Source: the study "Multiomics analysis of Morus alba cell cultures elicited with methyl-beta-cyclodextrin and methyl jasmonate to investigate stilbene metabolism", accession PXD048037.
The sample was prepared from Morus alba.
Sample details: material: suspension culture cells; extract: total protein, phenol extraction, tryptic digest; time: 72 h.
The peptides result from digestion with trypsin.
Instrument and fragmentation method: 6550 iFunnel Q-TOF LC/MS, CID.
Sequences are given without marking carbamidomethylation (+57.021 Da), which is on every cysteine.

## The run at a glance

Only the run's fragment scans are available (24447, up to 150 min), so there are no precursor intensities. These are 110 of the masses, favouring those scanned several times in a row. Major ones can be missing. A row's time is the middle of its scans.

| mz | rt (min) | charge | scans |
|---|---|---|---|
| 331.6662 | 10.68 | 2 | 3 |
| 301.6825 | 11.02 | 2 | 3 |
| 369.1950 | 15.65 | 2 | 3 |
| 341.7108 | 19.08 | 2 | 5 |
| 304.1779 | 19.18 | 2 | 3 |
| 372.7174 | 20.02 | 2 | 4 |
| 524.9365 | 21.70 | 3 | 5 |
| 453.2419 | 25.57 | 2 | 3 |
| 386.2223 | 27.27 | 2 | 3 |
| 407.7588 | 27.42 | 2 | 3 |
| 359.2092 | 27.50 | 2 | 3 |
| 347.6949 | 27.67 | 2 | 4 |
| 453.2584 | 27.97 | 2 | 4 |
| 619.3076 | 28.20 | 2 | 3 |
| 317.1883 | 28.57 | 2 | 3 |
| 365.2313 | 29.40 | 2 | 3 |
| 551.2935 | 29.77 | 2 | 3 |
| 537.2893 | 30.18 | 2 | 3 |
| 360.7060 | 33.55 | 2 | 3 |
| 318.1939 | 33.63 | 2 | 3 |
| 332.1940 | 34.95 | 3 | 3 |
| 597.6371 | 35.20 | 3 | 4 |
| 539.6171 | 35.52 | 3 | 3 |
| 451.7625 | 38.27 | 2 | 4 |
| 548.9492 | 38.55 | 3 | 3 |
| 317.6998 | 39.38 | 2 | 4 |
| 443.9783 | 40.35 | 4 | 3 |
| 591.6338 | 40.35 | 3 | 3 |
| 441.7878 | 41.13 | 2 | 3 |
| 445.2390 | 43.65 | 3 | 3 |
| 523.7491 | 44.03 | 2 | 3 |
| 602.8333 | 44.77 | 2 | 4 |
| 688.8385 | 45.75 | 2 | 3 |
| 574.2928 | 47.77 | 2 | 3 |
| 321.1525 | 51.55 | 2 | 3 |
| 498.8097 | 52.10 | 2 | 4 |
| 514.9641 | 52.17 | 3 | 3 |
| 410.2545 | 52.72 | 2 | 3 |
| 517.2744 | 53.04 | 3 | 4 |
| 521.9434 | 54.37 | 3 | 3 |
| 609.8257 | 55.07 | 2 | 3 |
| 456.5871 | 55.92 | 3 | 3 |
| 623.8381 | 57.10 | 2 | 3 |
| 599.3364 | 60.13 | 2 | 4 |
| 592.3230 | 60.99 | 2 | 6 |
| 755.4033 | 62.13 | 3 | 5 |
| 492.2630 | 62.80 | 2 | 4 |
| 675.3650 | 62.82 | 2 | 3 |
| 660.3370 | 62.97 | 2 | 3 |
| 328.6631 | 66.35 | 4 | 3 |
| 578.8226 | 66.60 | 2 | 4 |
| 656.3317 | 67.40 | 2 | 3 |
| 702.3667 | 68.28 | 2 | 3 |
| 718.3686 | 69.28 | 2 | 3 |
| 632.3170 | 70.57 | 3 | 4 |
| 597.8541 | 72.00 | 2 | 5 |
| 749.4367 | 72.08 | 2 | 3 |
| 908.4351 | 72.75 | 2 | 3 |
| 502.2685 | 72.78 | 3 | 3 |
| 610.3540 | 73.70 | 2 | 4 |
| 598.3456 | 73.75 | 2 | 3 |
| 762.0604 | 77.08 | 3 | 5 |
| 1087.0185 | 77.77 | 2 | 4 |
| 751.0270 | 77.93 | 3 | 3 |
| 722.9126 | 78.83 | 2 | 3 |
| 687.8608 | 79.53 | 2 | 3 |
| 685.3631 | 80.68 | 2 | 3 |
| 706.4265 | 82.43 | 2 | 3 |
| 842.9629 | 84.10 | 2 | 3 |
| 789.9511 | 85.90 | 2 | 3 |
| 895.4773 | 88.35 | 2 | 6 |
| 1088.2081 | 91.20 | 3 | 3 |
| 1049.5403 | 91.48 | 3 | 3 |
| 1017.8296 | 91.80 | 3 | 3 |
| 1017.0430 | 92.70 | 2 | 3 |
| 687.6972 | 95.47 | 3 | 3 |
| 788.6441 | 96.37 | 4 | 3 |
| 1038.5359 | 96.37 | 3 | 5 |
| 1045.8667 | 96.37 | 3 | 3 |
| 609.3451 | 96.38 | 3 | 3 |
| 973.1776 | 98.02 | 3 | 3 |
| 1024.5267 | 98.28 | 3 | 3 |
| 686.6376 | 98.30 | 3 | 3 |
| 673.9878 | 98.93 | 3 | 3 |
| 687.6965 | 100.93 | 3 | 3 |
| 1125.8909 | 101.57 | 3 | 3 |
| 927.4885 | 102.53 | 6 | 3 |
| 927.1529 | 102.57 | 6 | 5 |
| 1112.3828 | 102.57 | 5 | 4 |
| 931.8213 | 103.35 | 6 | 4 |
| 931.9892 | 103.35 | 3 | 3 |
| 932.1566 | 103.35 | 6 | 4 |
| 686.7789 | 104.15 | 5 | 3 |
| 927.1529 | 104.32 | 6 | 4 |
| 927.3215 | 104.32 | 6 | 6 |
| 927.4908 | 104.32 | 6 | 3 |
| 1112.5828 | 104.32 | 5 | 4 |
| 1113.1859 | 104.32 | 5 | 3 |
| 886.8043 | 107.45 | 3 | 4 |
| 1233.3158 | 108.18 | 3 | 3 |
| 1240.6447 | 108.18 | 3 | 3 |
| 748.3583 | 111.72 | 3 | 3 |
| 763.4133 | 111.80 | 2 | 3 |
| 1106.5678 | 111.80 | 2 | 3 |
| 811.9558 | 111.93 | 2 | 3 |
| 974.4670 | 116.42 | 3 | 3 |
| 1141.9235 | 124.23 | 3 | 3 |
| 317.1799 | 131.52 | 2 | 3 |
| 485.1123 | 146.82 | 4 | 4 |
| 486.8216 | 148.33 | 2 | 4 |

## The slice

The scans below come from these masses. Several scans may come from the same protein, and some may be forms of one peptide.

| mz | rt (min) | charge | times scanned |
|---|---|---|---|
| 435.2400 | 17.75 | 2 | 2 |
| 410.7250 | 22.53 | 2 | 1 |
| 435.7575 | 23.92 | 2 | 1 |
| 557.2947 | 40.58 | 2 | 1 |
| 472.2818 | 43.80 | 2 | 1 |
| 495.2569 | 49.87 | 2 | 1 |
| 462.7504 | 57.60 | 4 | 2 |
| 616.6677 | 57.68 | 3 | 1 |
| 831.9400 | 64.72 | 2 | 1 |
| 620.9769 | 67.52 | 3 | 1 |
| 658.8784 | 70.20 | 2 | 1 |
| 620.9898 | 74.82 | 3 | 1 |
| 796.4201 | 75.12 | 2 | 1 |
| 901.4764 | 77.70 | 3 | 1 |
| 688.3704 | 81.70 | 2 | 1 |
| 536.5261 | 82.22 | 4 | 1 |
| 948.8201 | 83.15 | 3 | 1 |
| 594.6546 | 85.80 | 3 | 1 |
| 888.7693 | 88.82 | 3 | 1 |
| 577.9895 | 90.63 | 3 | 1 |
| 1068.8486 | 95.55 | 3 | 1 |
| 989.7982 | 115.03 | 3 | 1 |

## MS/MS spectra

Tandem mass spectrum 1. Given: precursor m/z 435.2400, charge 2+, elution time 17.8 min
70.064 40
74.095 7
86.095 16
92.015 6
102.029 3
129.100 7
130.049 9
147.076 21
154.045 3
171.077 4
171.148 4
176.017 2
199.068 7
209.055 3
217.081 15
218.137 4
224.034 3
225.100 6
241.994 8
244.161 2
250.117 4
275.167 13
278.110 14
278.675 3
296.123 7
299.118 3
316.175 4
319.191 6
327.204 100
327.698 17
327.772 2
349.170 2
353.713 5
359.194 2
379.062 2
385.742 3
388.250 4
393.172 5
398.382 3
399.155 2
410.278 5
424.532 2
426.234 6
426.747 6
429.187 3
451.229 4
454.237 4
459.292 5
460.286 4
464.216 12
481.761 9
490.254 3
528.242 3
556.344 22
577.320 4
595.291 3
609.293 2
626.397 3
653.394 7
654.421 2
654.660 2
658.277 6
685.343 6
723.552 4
Sequence: ESPPALKQ (prob. 99%)
From: alpha-D-xyloside xylohydrolase (L484_014667, W9SB70, Morus notabilis)
Explained peaks: 70.064 [imm(P)], 86.095 [imm(L/I)], 130.049 [y1-NH3], 147.076 [y1], 199.068 [b2-H2O], 217.081 [b2], 275.167 [y2], 278.675 [y5++], 296.123 [b3-H2O], 327.204 [y6++], 388.250 [y3], 393.172 [b4-H2O], 410.278 [int PALK], 426.234 [precursor-H2O++], 459.292 [y4], 464.216 [b5-H2O], 556.344 [y5], 653.394 [y6]

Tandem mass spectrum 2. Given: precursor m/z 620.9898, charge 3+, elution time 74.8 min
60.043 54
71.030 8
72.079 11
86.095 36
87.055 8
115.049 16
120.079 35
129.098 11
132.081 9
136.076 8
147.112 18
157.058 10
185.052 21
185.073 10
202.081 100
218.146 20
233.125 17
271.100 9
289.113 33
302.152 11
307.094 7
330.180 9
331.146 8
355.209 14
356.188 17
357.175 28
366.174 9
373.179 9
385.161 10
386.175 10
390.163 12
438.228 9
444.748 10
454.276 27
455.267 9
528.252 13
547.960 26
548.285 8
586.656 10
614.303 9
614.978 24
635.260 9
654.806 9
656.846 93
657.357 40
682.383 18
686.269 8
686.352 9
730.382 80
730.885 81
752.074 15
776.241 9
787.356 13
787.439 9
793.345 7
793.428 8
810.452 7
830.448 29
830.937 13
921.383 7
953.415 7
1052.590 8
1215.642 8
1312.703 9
Sequence: SNSLFPYELQEVVHAK (prob. 99%)
From: Cysteine proteinase inhibitor (L484_024003, W9RNY7, Morus notabilis)
Explained peaks: 72.079 [imm(V)], 86.095 [imm(L/I)], 87.055 [imm(N)], 120.079 [imm(F)], 136.076 [imm(Y)], 147.112 [y1], 202.081 [b2], 218.146 [y2], 271.100 [b3-H2O], 289.113 [b3], 355.209 [y3], 357.175 [int QEV], 390.163 [int PYE], 454.276 [y4], 614.978 [precursor-H2O+++], 656.846 [y11++], 682.383 [y6], 730.382 [y12++], 730.885 [y12++ iso1], 793.428 [y7-NH3], 810.452 [y7], 830.448 [y14++], 921.383 [b8-NH3], 1052.590 [y9], 1215.642 [y10], 1312.703 [y11]

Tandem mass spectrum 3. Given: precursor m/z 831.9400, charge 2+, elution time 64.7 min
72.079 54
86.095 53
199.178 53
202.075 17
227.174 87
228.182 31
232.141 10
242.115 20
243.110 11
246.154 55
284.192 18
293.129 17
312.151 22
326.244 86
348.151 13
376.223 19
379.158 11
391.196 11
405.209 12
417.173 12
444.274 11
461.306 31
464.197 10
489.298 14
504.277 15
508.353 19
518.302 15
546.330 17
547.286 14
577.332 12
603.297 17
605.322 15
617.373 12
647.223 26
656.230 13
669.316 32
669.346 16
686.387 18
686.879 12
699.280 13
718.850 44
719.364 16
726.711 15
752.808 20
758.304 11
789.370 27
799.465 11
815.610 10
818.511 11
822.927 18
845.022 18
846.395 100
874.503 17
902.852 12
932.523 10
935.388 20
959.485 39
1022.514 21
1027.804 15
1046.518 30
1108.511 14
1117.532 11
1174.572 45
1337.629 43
Sequence: ILVYGASLGGEIEDAR (prob. 99%)
From: Glutathione reductase (GR, A0A6G8IU05, Morus alba)
Explained peaks: 72.079 [imm(V)], 86.095 [imm(L/I)], 199.178 [a2], 227.174 [b2], 246.154 [y2], 326.244 [b3], 376.223 [int LVY], 379.158 [int YGAS], 391.196 [int VYGA], 489.298 [b4], 546.330 [b5], 617.373 [b6], 669.316 [y13++], 686.387 [b7-H2O], 718.850 [y14++], 789.370 [y7], 799.465 [b8-H2O], 822.927 [precursor-H2O++], 846.395 [y8], 874.503 [b9], 959.485 [y9], 1046.518 [y10], 1117.532 [y11], 1174.572 [y12], 1337.629 [y13]

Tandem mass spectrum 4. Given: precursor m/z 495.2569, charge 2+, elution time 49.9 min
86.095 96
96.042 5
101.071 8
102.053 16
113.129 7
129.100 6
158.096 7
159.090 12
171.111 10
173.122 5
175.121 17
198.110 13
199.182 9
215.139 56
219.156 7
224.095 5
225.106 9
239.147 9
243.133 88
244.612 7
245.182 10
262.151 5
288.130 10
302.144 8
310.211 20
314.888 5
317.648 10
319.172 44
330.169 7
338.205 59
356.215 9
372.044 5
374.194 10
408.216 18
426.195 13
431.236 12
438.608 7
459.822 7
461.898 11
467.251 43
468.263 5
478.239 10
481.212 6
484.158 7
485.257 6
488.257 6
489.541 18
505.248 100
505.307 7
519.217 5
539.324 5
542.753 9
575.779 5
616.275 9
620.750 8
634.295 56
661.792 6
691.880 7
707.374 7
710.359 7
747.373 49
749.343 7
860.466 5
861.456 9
Sequence: ELLEWGSR (prob. 99%)
From: pyruvate decarboxylase (L484_012030, W9QRW2, Morus notabilis)
Explained peaks: 86.095 [imm(L/I)], 159.090 [imm(W)], 175.121 [y1], 215.139 [a2], 243.133 [b2], 244.612 [y4-NH3++], 262.151 [y2], 302.144 [y3-NH3], 317.648 [y5++], 319.172 [y3], 338.205 [b3-H2O], 356.215 [b3], 374.194 [y6++], 467.251 [b4-H2O], 485.257 [b4], 505.248 [y4], 616.275 [y5-H2O], 634.295 [y5], 710.359 [b6-H2O], 747.373 [y6], 860.466 [y7]

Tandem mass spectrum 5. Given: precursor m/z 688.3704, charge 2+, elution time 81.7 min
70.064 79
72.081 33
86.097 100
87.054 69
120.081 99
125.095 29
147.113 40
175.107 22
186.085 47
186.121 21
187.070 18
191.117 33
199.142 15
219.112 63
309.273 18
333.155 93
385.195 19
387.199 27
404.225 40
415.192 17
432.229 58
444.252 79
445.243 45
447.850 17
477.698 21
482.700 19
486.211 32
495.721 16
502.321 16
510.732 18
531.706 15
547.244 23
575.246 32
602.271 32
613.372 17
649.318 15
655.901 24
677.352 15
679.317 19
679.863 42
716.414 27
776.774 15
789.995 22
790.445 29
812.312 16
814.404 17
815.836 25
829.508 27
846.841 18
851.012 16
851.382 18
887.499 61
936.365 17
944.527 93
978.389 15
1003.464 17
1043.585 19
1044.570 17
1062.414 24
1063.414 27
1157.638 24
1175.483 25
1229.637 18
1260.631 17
Sequence: FANVDIVDEIIK (prob. 90%)
From: serine--tRNA ligase (L484_001167, W9RWJ2, Morus notabilis)
Explained peaks: 72.081 [imm(V)], 86.097 [imm(L/I)], 87.054 [imm(N)], 120.081 [imm(F)], 147.113 [y1], 186.085 [int AN], 191.117 [a2], 219.112 [b2], 333.155 [b3], 404.225 [a4], 415.192 [b4-NH3], 432.229 [b4], 502.321 [y4], 547.244 [b5], 679.863 [precursor-NH3++], 716.414 [y6], 829.508 [y7], 944.527 [y8], 1003.464 [b9], 1043.585 [y9], 1157.638 [y10], 1229.637 [b11]

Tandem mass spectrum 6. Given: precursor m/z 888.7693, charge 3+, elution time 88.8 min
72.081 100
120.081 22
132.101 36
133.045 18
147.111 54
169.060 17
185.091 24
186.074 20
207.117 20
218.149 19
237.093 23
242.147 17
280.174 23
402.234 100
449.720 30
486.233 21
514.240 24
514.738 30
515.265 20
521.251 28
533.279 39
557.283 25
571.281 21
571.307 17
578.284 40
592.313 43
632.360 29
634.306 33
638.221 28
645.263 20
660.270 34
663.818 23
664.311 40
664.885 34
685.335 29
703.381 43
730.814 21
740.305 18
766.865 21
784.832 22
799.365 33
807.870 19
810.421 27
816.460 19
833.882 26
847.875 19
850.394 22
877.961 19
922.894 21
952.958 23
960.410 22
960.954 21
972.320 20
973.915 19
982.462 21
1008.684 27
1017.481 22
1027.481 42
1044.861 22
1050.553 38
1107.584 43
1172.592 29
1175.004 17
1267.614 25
Sequence: VAHASDAFVELADACGYALAVMPSAK (prob. 99%)
From: pyruvate decarboxylase (L484_012030, W9QRW2, Morus notabilis)
Explained peaks: 72.081 [imm(V)], 120.081 [imm(F)], 147.111 [y1], 185.091 [int PS], 218.149 [y2], 280.174 [a3], 402.234 [y4], 449.720 [b9++], 514.240 [b10++], 514.738 [b10++ iso1], 515.265 [y5-H2O], 533.279 [y5], 634.306 [y12++], 663.818 [b13++], 703.381 [y7], 799.365 [b8], 807.870 [b16++], 816.460 [y8], 1027.481 [b10], 1050.553 [y10], 1107.584 [y11], 1267.614 [y12]

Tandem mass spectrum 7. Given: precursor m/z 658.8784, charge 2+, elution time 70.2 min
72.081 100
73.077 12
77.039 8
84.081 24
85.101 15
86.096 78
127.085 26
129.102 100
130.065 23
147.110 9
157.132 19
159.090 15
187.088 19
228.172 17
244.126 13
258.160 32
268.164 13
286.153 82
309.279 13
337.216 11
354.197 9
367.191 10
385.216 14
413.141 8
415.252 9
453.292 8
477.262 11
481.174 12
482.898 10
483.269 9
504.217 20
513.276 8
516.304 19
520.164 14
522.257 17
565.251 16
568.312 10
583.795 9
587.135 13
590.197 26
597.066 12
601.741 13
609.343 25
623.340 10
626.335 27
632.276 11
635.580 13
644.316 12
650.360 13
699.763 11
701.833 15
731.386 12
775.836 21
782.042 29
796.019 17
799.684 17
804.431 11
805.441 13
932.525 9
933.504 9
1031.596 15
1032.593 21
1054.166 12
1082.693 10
Sequence: VWVKPWLNFK (prob. 99%)
From: Cysteine proteinase inhibitor (L484_024003, W9RNY7, Morus notabilis)
Explained peaks: 72.081 [imm(V)], 84.081 [imm(K-NH3)], 86.096 [imm(L/I)], 129.102 [y1-H2O], 147.110 [y1], 159.090 [imm(W)], 258.160 [a2], 286.153 [b2], 354.197 [y5++], 385.216 [b3], 516.304 [y8++], 609.343 [y9++], 650.360 [precursor-NH3++], 804.431 [y6], 932.525 [y7], 1031.596 [y8]

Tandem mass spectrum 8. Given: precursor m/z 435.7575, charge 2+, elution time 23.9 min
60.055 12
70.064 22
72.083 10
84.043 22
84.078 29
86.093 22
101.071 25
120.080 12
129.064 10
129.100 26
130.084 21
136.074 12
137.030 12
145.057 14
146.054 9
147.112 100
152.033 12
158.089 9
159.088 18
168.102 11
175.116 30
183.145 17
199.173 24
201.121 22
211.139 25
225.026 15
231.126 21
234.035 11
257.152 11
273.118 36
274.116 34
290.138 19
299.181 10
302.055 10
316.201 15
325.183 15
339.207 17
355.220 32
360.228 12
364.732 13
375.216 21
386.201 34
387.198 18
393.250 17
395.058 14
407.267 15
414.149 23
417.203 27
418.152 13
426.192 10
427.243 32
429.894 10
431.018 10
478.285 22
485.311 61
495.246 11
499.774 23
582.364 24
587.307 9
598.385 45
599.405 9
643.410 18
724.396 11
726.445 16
Sequence: SGQLPIQK (prob. 90%)
From: 4-hydroxy-3-methylbut-2-en-1-yl diphosphate synthase (ferredoxin), chloroplastic (HDS, A0A1D8KVW1, Morus alba)
Explained peaks: 70.064 [imm(P)], 84.043 [imm(Q-NH3)], 86.093 [imm(L/I)], 101.071 [imm(Q)], 129.100 [y1-H2O], 130.084 [y1-NH3], 145.057 [b2], 147.112 [y1], 273.118 [b3], 355.220 [y6-NH3++], 386.201 [b4], 427.243 [precursor-NH3++], 485.311 [y4], 598.385 [y5], 724.396 [b7], 726.445 [y6]

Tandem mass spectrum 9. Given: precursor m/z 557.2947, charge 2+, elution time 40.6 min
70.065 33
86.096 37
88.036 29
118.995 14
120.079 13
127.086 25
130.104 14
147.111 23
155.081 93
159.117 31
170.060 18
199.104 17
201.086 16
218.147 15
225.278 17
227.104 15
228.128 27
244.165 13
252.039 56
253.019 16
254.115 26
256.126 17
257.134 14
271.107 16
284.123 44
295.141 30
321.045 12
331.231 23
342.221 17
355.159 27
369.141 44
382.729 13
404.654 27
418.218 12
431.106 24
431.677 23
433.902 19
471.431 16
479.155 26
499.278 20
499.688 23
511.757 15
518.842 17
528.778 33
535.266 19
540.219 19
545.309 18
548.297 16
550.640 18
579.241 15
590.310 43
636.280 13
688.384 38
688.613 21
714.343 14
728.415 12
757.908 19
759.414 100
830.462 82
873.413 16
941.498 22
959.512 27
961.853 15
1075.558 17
Sequence: GPEAADELLAK (prob. 99%)
From: Glucose-6-phosphate 1-dehydrogenase (L484_017660, W9S8G8, Morus notabilis)
Explained peaks: 70.065 [imm(P)], 86.096 [imm(L/I)], 127.086 [a2], 147.111 [y1], 155.081 [b2], 201.086 [int EA], 218.147 [y2], 256.126 [a3], 284.123 [b3], 331.231 [y3], 355.159 [b4], 528.778 [y10++], 548.297 [precursor-H2O++], 688.384 [y6], 759.414 [y7], 830.462 [y8], 941.498 [y9-H2O], 959.512 [y9]

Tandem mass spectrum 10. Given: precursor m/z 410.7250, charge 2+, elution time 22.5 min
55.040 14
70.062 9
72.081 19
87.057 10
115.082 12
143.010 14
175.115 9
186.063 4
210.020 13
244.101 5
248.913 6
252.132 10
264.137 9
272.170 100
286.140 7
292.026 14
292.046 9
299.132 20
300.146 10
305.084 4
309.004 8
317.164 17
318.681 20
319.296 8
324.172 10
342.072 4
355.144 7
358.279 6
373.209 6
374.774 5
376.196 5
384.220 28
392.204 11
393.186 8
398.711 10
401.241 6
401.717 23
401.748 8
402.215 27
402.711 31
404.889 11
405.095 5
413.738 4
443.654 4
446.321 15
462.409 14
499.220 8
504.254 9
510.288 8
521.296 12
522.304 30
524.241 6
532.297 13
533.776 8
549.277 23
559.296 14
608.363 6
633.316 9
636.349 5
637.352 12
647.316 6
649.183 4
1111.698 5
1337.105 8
Sequence: [+27.9949]-GVNLHPR (prob. 90%)
From: Glutathione reductase (GR, A0A6G8IU05, Morus alba)
Explained peaks: 70.062 [imm(P)], 72.081 [imm(V)], 175.115 [y1], 272.170 [y2], 299.132 [b3], 318.681 [y5++], 392.204 [y3-NH3], 401.717 [precursor-H2O++], 402.215 [precursor-NH3++], 522.304 [y4], 549.277 [b5], 636.349 [y5]

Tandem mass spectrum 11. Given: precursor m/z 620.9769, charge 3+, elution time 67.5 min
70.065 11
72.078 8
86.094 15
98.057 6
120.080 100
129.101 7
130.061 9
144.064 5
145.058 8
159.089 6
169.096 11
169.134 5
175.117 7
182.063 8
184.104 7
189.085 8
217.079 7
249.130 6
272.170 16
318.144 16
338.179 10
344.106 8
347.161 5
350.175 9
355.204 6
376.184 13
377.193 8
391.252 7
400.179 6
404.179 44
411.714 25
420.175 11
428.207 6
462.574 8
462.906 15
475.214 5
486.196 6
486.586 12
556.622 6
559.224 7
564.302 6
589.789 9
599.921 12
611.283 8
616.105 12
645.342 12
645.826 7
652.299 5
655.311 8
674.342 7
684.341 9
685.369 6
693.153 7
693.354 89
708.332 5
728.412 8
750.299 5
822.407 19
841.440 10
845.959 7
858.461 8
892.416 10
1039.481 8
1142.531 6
Sequence: KYDLEGWFPASQTYR (prob. 90%)
From: serine--tRNA ligase (L484_001167, W9RWJ2, Morus notabilis)
Explained peaks: 70.065 [imm(P)], 86.094 [imm(L/I)], 120.080 [imm(F)], 159.089 [imm(W)], 175.117 [y1], 338.179 [y2], 708.332 [y6-NH3], 822.407 [y7], 892.416 [b7], 1039.481 [b8]

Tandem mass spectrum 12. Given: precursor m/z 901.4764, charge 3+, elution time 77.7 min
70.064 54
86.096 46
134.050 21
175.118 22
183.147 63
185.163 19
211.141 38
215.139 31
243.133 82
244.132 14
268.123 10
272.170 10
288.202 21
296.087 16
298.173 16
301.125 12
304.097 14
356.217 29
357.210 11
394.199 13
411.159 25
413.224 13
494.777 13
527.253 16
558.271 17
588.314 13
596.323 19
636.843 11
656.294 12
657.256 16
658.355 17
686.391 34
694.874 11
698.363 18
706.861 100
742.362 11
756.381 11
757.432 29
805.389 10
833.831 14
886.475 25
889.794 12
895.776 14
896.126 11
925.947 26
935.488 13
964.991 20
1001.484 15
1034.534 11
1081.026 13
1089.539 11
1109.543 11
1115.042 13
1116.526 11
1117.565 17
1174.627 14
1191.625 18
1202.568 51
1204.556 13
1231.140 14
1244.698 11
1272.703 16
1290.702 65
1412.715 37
Sequence: LEIIGNLVHDSVPISNDEANNAVIR (prob. 99%)
From: serine--tRNA ligase (L484_001167, W9RWJ2, Morus notabilis)
Explained peaks: 70.064 [imm(P)], 86.096 [imm(L/I)], 175.118 [y1], 183.147 [int PI-CO], 211.141 [int PI], 215.139 [a2], 243.133 [b2], 288.202 [y2], 298.173 [int PIS], 356.217 [b3], 558.271 [y10++], 596.323 [b11++], 636.843 [b12-H2O++], 686.391 [y6], 706.861 [y13++], 756.381 [y14++], 757.432 [y7], 886.475 [y8], 925.947 [y17++], 964.991 [b18-NH3++], 1001.484 [y9], 1117.565 [y21++], 1174.627 [b11-NH3], 1191.625 [b11], 1202.568 [y11], 1272.703 [b12-H2O], 1290.702 [b12], 1412.715 [y13]

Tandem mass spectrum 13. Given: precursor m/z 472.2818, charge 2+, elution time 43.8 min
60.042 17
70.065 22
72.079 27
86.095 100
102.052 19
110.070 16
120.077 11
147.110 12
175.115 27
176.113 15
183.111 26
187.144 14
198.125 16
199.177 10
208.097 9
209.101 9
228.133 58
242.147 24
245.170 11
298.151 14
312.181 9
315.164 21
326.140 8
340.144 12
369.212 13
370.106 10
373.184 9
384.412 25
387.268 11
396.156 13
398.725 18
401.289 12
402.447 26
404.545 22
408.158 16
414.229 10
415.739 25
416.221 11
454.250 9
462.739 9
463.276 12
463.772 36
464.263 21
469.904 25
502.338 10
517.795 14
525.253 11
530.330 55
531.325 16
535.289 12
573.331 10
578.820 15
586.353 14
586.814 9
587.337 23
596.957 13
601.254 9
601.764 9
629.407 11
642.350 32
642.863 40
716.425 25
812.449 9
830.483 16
Sequence: LNSVELIR (prob. 98%)
From: TOM1-like protein 2 (L484_019679, W9QN04, Morus notabilis)
Explained peaks: 72.079 [imm(V)], 86.095 [imm(L/I)], 228.133 [b2], 315.164 [b3], 401.289 [y3], 414.229 [b4], 415.739 [y7++], 463.276 [precursor-H2O++], 463.772 [precursor-NH3++], 530.330 [y4], 629.407 [y5], 716.425 [y6], 812.449 [y7-H2O], 830.483 [y7]

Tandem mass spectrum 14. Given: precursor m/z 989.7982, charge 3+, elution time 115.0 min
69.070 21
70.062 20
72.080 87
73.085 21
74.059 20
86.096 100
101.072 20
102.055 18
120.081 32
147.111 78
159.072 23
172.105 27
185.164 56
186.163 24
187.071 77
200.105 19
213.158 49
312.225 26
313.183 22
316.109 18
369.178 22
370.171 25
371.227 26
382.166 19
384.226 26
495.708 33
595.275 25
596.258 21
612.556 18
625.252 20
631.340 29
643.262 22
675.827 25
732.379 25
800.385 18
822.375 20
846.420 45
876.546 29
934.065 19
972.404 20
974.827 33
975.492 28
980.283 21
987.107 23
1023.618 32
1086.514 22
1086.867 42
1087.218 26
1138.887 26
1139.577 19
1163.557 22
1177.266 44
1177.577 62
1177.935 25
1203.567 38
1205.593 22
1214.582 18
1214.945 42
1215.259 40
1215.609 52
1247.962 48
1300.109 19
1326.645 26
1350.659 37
Sequence: DAEPTEFEESVAQAIFDLENTNQELK (prob. 90%)
From: 40S ribosomal protein S7 (L484_019950, W9R7J6, Morus notabilis)
Explained peaks: 70.062 [imm(P)], 72.080 [imm(V)], 74.059 [y1++], 86.096 [imm(L/I)], 101.072 [imm(Q)], 102.055 [imm(E)], 120.081 [imm(F)], 147.111 [y1], 187.071 [b2], 313.183 [int QAI], 316.109 [b3], 371.227 [y3-H2O], 625.252 [b6-H2O], 631.340 [y5], 643.262 [b6], 675.827 [y11++], 732.379 [y6], 846.420 [y7], 975.492 [y8], 1203.567 [y10], 1326.645 [y23++], 1350.659 [y11]

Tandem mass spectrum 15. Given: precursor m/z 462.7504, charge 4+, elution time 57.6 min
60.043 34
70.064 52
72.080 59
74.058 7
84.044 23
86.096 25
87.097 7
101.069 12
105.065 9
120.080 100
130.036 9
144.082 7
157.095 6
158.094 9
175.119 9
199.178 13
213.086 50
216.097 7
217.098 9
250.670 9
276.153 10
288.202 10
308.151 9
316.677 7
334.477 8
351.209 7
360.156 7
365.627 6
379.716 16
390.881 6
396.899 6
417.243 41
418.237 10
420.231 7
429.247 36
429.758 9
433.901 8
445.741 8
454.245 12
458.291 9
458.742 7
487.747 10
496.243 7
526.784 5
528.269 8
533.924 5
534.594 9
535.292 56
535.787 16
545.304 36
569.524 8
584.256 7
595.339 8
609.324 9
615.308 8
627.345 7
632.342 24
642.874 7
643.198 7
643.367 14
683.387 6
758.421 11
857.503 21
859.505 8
Sequence: VLHHTIGVPDFSQELR (prob. 99%)
From: pyruvate decarboxylase (L484_012030, W9QRW2, Morus notabilis)
Explained peaks: 60.043 [imm(S)], 70.064 [imm(P)], 72.080 [imm(V)], 84.044 [imm(E-H2O)], 86.096 [imm(L/I)], 101.069 [imm(Q)], 120.080 [imm(F)], 157.095 [int GV], 158.094 [y1-NH3], 175.119 [y1], 213.086 [int PD], 216.097 [int SQ], 288.202 [y2], 316.677 [y5++], 351.209 [b6++], 360.156 [int PDF], 379.716 [b7++], 417.243 [y3], 429.247 [b8++], 496.243 [y8++], 528.269 [y4-NH3], 535.292 [b10++], 545.304 [y4], 615.308 [y5-NH3], 632.342 [y5], 683.387 [b6-H2O], 758.421 [b7], 857.503 [b8]

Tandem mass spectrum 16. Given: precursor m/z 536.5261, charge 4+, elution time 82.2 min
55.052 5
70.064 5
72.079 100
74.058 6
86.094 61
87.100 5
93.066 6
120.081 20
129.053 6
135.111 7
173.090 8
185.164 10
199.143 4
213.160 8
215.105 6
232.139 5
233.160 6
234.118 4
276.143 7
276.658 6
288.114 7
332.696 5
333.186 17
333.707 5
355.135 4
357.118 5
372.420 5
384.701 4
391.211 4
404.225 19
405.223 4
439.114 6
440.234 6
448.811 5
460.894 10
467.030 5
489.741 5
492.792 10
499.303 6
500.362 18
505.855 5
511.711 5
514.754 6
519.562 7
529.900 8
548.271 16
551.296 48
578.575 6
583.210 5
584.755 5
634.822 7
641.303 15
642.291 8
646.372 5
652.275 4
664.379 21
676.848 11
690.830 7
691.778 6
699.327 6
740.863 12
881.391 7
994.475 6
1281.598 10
Sequence: VITDHGEEITADVVLFATGR (prob. 90%)
From: Glutathione reductase (GR, A0A6G8IU05, Morus alba)
Explained peaks: 72.079 [imm(V)], 86.094 [imm(L/I)], 120.081 [imm(F)], 173.090 [int TA], 185.164 [a2], 199.143 [int VV], 213.160 [b2], 232.139 [y2], 332.696 [y6++], 333.186 [y3], 404.225 [y4], 548.271 [b10++], 551.296 [y5], 641.303 [b12++], 646.372 [y6-H2O], 664.379 [y6], 690.830 [b13++], 881.391 [b8], 994.475 [b9], 1281.598 [b12]

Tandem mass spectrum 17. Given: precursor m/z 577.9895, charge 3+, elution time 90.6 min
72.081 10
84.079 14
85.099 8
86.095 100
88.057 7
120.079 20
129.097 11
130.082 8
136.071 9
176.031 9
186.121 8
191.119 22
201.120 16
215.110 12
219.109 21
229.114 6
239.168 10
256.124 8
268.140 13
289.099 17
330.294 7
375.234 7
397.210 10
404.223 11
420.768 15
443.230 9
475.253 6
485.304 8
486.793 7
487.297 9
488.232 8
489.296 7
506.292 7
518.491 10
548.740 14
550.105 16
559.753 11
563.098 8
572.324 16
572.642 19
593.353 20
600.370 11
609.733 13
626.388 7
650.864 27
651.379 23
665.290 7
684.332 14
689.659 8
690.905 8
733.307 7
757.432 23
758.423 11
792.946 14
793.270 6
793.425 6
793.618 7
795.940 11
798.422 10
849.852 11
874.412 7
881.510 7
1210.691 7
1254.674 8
Sequence: FANVDIVDEIIKLDK (prob. 90%)
From: serine--tRNA ligase (L484_001167, W9RWJ2, Morus notabilis)
Explained peaks: 72.081 [imm(V)], 84.079 [imm(K-NH3)], 86.095 [imm(L/I)], 120.079 [imm(F)], 191.119 [a2], 219.109 [b2], 420.768 [y7-H2O++], 485.304 [y4-H2O], 572.324 [precursor-NH3+++], 593.353 [y10++], 650.864 [y11++], 757.432 [y13++], 792.946 [y14++], 793.425 [b14++], 874.412 [b8]

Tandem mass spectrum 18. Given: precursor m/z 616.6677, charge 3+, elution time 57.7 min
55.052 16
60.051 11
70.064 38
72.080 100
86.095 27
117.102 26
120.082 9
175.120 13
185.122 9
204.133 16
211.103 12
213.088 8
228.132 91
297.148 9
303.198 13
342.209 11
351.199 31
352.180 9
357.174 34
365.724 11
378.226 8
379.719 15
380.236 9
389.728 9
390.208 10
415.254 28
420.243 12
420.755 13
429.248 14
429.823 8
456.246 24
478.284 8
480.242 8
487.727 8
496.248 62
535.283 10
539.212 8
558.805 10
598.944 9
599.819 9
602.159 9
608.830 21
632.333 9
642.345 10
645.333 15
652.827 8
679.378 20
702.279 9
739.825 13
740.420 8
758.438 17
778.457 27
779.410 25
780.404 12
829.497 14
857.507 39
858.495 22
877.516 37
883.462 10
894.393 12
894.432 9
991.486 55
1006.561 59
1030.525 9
Same neutral mass as scan 15, in a different charge state and at about the same time. The peaks in common include scan 15's b7, b7++, b8, b8++, y1, y5 and y8++.
Sequence: VLHHTIGVPDFSQELR (prob. 90%)
From: pyruvate decarboxylase (L484_012030, W9QRW2, Morus notabilis)
Explained peaks: 70.064 [imm(P)], 72.080 [imm(V)], 86.095 [imm(L/I)], 120.082 [imm(F)], 175.120 [y1], 213.088 [int PD], 342.209 [b6-H2O++], 379.719 [b7++], 390.208 [y6++], 420.243 [b8-H2O++], 429.248 [b8++], 487.727 [y8-NH3++], 496.248 [y8++], 599.819 [b11-H2O++], 608.830 [b11++], 632.333 [y5], 740.420 [b7-H2O], 758.438 [b7], 779.410 [y6], 857.507 [b8], 894.432 [y7], 991.486 [y8]
Likely interfering peptide: VQEVVSQIFGK (2+, m/z 617.35): 456.246 [b4], 642.345 [b6], 679.378 [y6], 877.516 [y8], 1006.561 [y9]

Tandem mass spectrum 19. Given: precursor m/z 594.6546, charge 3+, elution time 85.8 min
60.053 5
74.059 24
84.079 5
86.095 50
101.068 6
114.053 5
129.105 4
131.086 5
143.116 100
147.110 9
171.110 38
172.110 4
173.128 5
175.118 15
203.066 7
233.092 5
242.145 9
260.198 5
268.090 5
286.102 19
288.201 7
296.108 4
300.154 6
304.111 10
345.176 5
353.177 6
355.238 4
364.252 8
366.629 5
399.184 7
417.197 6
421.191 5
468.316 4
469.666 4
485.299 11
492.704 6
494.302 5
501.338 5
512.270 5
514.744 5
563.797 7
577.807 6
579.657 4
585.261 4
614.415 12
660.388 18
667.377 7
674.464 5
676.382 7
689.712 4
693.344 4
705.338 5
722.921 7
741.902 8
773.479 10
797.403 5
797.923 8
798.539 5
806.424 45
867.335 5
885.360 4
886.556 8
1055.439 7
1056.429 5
Sequence: GIEMEHATDALIQLIK (prob. 99%)
From: 4-hydroxy-3-methylbut-2-en-1-yl diphosphate synthase (ferredoxin), chloroplastic (HDS, A0A1D8KVW1, Morus alba)
Explained peaks: 74.059 [y1++], 84.079 [imm(K-NH3)], 86.095 [imm(L/I)], 143.116 [a2], 147.110 [y1], 171.110 [b2], 260.198 [y2], 300.154 [b3], 364.252 [y6++], 468.316 [int LIQL], 492.704 [b9++], 501.338 [y4], 614.415 [y5], 667.377 [y12-H2O++], 676.382 [y12++], 705.338 [b13++], 741.902 [y13++], 797.403 [y14-H2O++], 797.923 [y14-NH3++], 798.539 [y7], 806.424 [y14++], 1055.439 [b10]

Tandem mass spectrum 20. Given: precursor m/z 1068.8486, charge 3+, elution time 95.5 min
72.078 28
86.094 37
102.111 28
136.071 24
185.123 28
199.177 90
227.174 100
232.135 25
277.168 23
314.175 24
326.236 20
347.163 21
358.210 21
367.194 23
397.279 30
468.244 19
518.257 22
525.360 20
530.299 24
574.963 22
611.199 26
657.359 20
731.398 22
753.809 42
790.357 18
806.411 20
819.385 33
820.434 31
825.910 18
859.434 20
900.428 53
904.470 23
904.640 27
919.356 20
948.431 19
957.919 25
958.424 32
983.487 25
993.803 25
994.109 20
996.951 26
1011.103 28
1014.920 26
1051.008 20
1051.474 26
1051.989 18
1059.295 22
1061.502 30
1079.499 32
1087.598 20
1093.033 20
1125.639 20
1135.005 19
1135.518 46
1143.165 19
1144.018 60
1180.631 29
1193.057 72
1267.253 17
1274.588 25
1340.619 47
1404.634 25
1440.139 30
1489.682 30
Sequence: LLVAEMYVQGWDYPLHLGVTEAGEGEDGR (prob. 90%)
From: 4-hydroxy-3-methylbut-2-en-1-yl diphosphate synthase (ferredoxin), chloroplastic (HDS, A0A1D8KVW1, Morus alba)
Explained peaks: 72.078 [imm(V)], 86.094 [imm(L/I)], 199.177 [a2], 227.174 [b2], 347.163 [y3], 397.279 [b4], 657.359 [b6], 820.434 [b7], 900.428 [y17++], 1079.499 [y20++], 1135.005 [y21-NH3++], 1193.057 [y22++], 1274.588 [y23++], 1404.634 [y25++], 1440.139 [y26++], 1489.682 [y27++]

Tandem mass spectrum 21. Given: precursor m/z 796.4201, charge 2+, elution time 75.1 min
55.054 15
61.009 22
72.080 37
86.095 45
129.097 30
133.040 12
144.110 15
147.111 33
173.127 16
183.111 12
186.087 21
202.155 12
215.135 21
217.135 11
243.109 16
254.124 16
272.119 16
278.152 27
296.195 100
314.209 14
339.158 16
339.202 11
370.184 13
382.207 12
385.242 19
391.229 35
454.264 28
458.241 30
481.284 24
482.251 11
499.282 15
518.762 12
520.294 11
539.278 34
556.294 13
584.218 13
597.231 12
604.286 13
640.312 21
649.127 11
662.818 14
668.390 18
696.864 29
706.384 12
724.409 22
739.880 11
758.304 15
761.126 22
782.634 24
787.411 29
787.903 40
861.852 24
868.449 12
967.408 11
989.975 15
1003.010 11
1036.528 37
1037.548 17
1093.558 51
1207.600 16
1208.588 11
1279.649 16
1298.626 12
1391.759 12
Sequence: VTIANGPAFGCILMK (prob. 99%)
From: pyruvate decarboxylase (L484_012030, W9QRW2, Morus notabilis)
Explained peaks: 72.080 [imm(V)], 86.095 [imm(L/I)], 147.111 [y1], 173.127 [a2], 183.111 [b2-H2O], 186.087 [int AN], 243.109 [int ANG], 278.152 [y2], 296.195 [b3-H2O], 314.209 [b3], 385.242 [b4], 481.284 [b5-H2O], 499.282 [b5], 518.762 [y9++], 539.278 [b6-NH3], 706.384 [b8-H2O], 724.409 [b8], 787.411 [precursor-H2O++], 787.903 [precursor-NH3++], 868.449 [y7], 1036.528 [y9], 1093.558 [y10], 1207.600 [y11]

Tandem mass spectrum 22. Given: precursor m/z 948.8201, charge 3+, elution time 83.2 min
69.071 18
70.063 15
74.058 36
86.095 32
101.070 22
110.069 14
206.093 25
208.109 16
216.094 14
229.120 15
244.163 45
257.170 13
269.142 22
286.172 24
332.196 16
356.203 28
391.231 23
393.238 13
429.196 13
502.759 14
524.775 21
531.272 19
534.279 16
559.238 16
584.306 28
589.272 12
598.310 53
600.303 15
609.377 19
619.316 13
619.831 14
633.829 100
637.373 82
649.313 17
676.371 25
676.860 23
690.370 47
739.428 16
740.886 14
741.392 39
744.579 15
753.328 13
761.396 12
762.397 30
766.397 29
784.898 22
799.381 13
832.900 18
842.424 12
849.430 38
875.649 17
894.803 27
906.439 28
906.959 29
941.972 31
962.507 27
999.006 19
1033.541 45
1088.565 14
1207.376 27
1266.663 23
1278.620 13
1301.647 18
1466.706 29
Sequence: AQRPAIPGQEFAITSDEALSLEEFPK (prob. 99%)
From: Glutathione reductase (GR, A0A6G8IU05, Morus alba)
Explained peaks: 70.063 [imm(P)], 74.058 [y1++], 86.095 [imm(L/I)], 101.070 [imm(Q)], 244.163 [y2], 286.172 [int AIT], 332.196 [int FAI], 356.203 [b3], 391.231 [y3], 429.196 [int DEAL], 524.775 [b10++], 598.310 [b11++], 609.377 [a6], 633.829 [b12++], 637.373 [b6], 649.313 [y5], 690.370 [b13++], 740.886 [b14++], 762.397 [y6], 849.430 [y7], 906.439 [b17++], 941.972 [b18++], 962.507 [y8], 1033.541 [y9], 1266.663 [b12]

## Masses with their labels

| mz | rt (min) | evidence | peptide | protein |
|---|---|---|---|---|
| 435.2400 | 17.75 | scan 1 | ESPPALKQ | alpha-D-xyloside xylohydrolase (W9SB70) |
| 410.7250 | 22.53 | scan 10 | [+27.9949]-GVNLHPR | Glutathione reductase (A0A6G8IU05) |
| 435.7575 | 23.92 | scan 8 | SGQLPIQK | HDS |
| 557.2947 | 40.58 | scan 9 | GPEAADELLAK | Glucose-6-phosphate 1-dehydrogenase (W9S8G8) |
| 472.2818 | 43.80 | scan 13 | LNSVELIR | TOM1-like protein 2 (W9QN04) |
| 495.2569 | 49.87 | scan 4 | ELLEWGSR | pyruvate decarboxylase (W9QRW2) |
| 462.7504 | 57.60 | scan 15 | VLHHTIGVPDFSQELR | pyruvate decarboxylase (W9QRW2) |
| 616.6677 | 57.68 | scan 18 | VLHHTIGVPDFSQELR | pyruvate decarboxylase (W9QRW2) |
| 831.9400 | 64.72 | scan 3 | ILVYGASLGGEIEDAR | Glutathione reductase (A0A6G8IU05) |
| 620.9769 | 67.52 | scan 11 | KYDLEGWFPASQTYR | serine--tRNA ligase (W9RWJ2) |
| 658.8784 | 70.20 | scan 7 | VWVKPWLNFK | Cysteine proteinase inhibitor (W9RNY7) |
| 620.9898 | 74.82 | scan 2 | SNSLFPYELQEVVHAK | Cysteine proteinase inhibitor (W9RNY7) |
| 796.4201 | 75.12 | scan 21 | VTIANGPAFGCILMK | pyruvate decarboxylase (W9QRW2) |
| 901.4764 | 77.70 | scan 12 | LEIIGNLVHDSVPISNDEANNAVIR | serine--tRNA ligase (W9RWJ2) |
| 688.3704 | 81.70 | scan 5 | FANVDIVDEIIK | serine--tRNA ligase (W9RWJ2) |
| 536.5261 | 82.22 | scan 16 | VITDHGEEITADVVLFATGR | Glutathione reductase (A0A6G8IU05) |
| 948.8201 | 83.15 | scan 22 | AQRPAIPGQEFAITSDEALSLEEFPK | Glutathione reductase (A0A6G8IU05) |
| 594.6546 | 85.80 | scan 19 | GIEMEHATDALIQLIK | HDS |
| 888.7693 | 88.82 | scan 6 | VAHASDAFVELADACGYALAVMPSAK | pyruvate decarboxylase (W9QRW2) |
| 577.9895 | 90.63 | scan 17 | FANVDIVDEIIKLDK | serine--tRNA ligase (W9RWJ2) |
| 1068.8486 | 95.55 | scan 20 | LLVAEMYVQGWDYPLHLGVTEAGEGEDGR | HDS |
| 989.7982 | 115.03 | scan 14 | DAEPTEFEESVAQAIFDLENTNQELK | 40S ribosomal protein S7 (W9R7J6) |

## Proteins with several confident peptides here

- Scans 2 and 7: 2 peptides of Cysteine proteinase inhibitor (L484_024003, W9RNY7, Morus notabilis). These scans cover residues 110-119 and 177-192 of its 239 residues.
- Scans 3, 10, 16 and 22: 4 peptides of Glutathione reductase (GR, A0A6G8IU05, Morus alba). These scans cover residues 80-95, 176-201, 255-261 and 276-295 of its 496 residues.
- Scans 4, 6, 15, 18 and 21: 4 peptides of pyruvate decarboxylase (L484_012030, W9QRW2, Morus notabilis). These scans cover residues 152-167, 265-290, 355-369 and 587-594 of its 606 residues.
- Scans 5, 11, 12 and 17: 4 peptides of serine--tRNA ligase (L484_001167, W9RWJ2, Morus notabilis). These scans cover residues 26-40, 105-129 and 340-354 of its 447 residues.
- Scans 8, 19 and 20: 3 peptides of 4-hydroxy-3-methylbut-2-en-1-yl diphosphate synthase (ferredoxin), chloroplastic (HDS, A0A1D8KVW1, Morus alba). These scans cover residues 294-322, 390-397 and 713-728 of its 740 residues.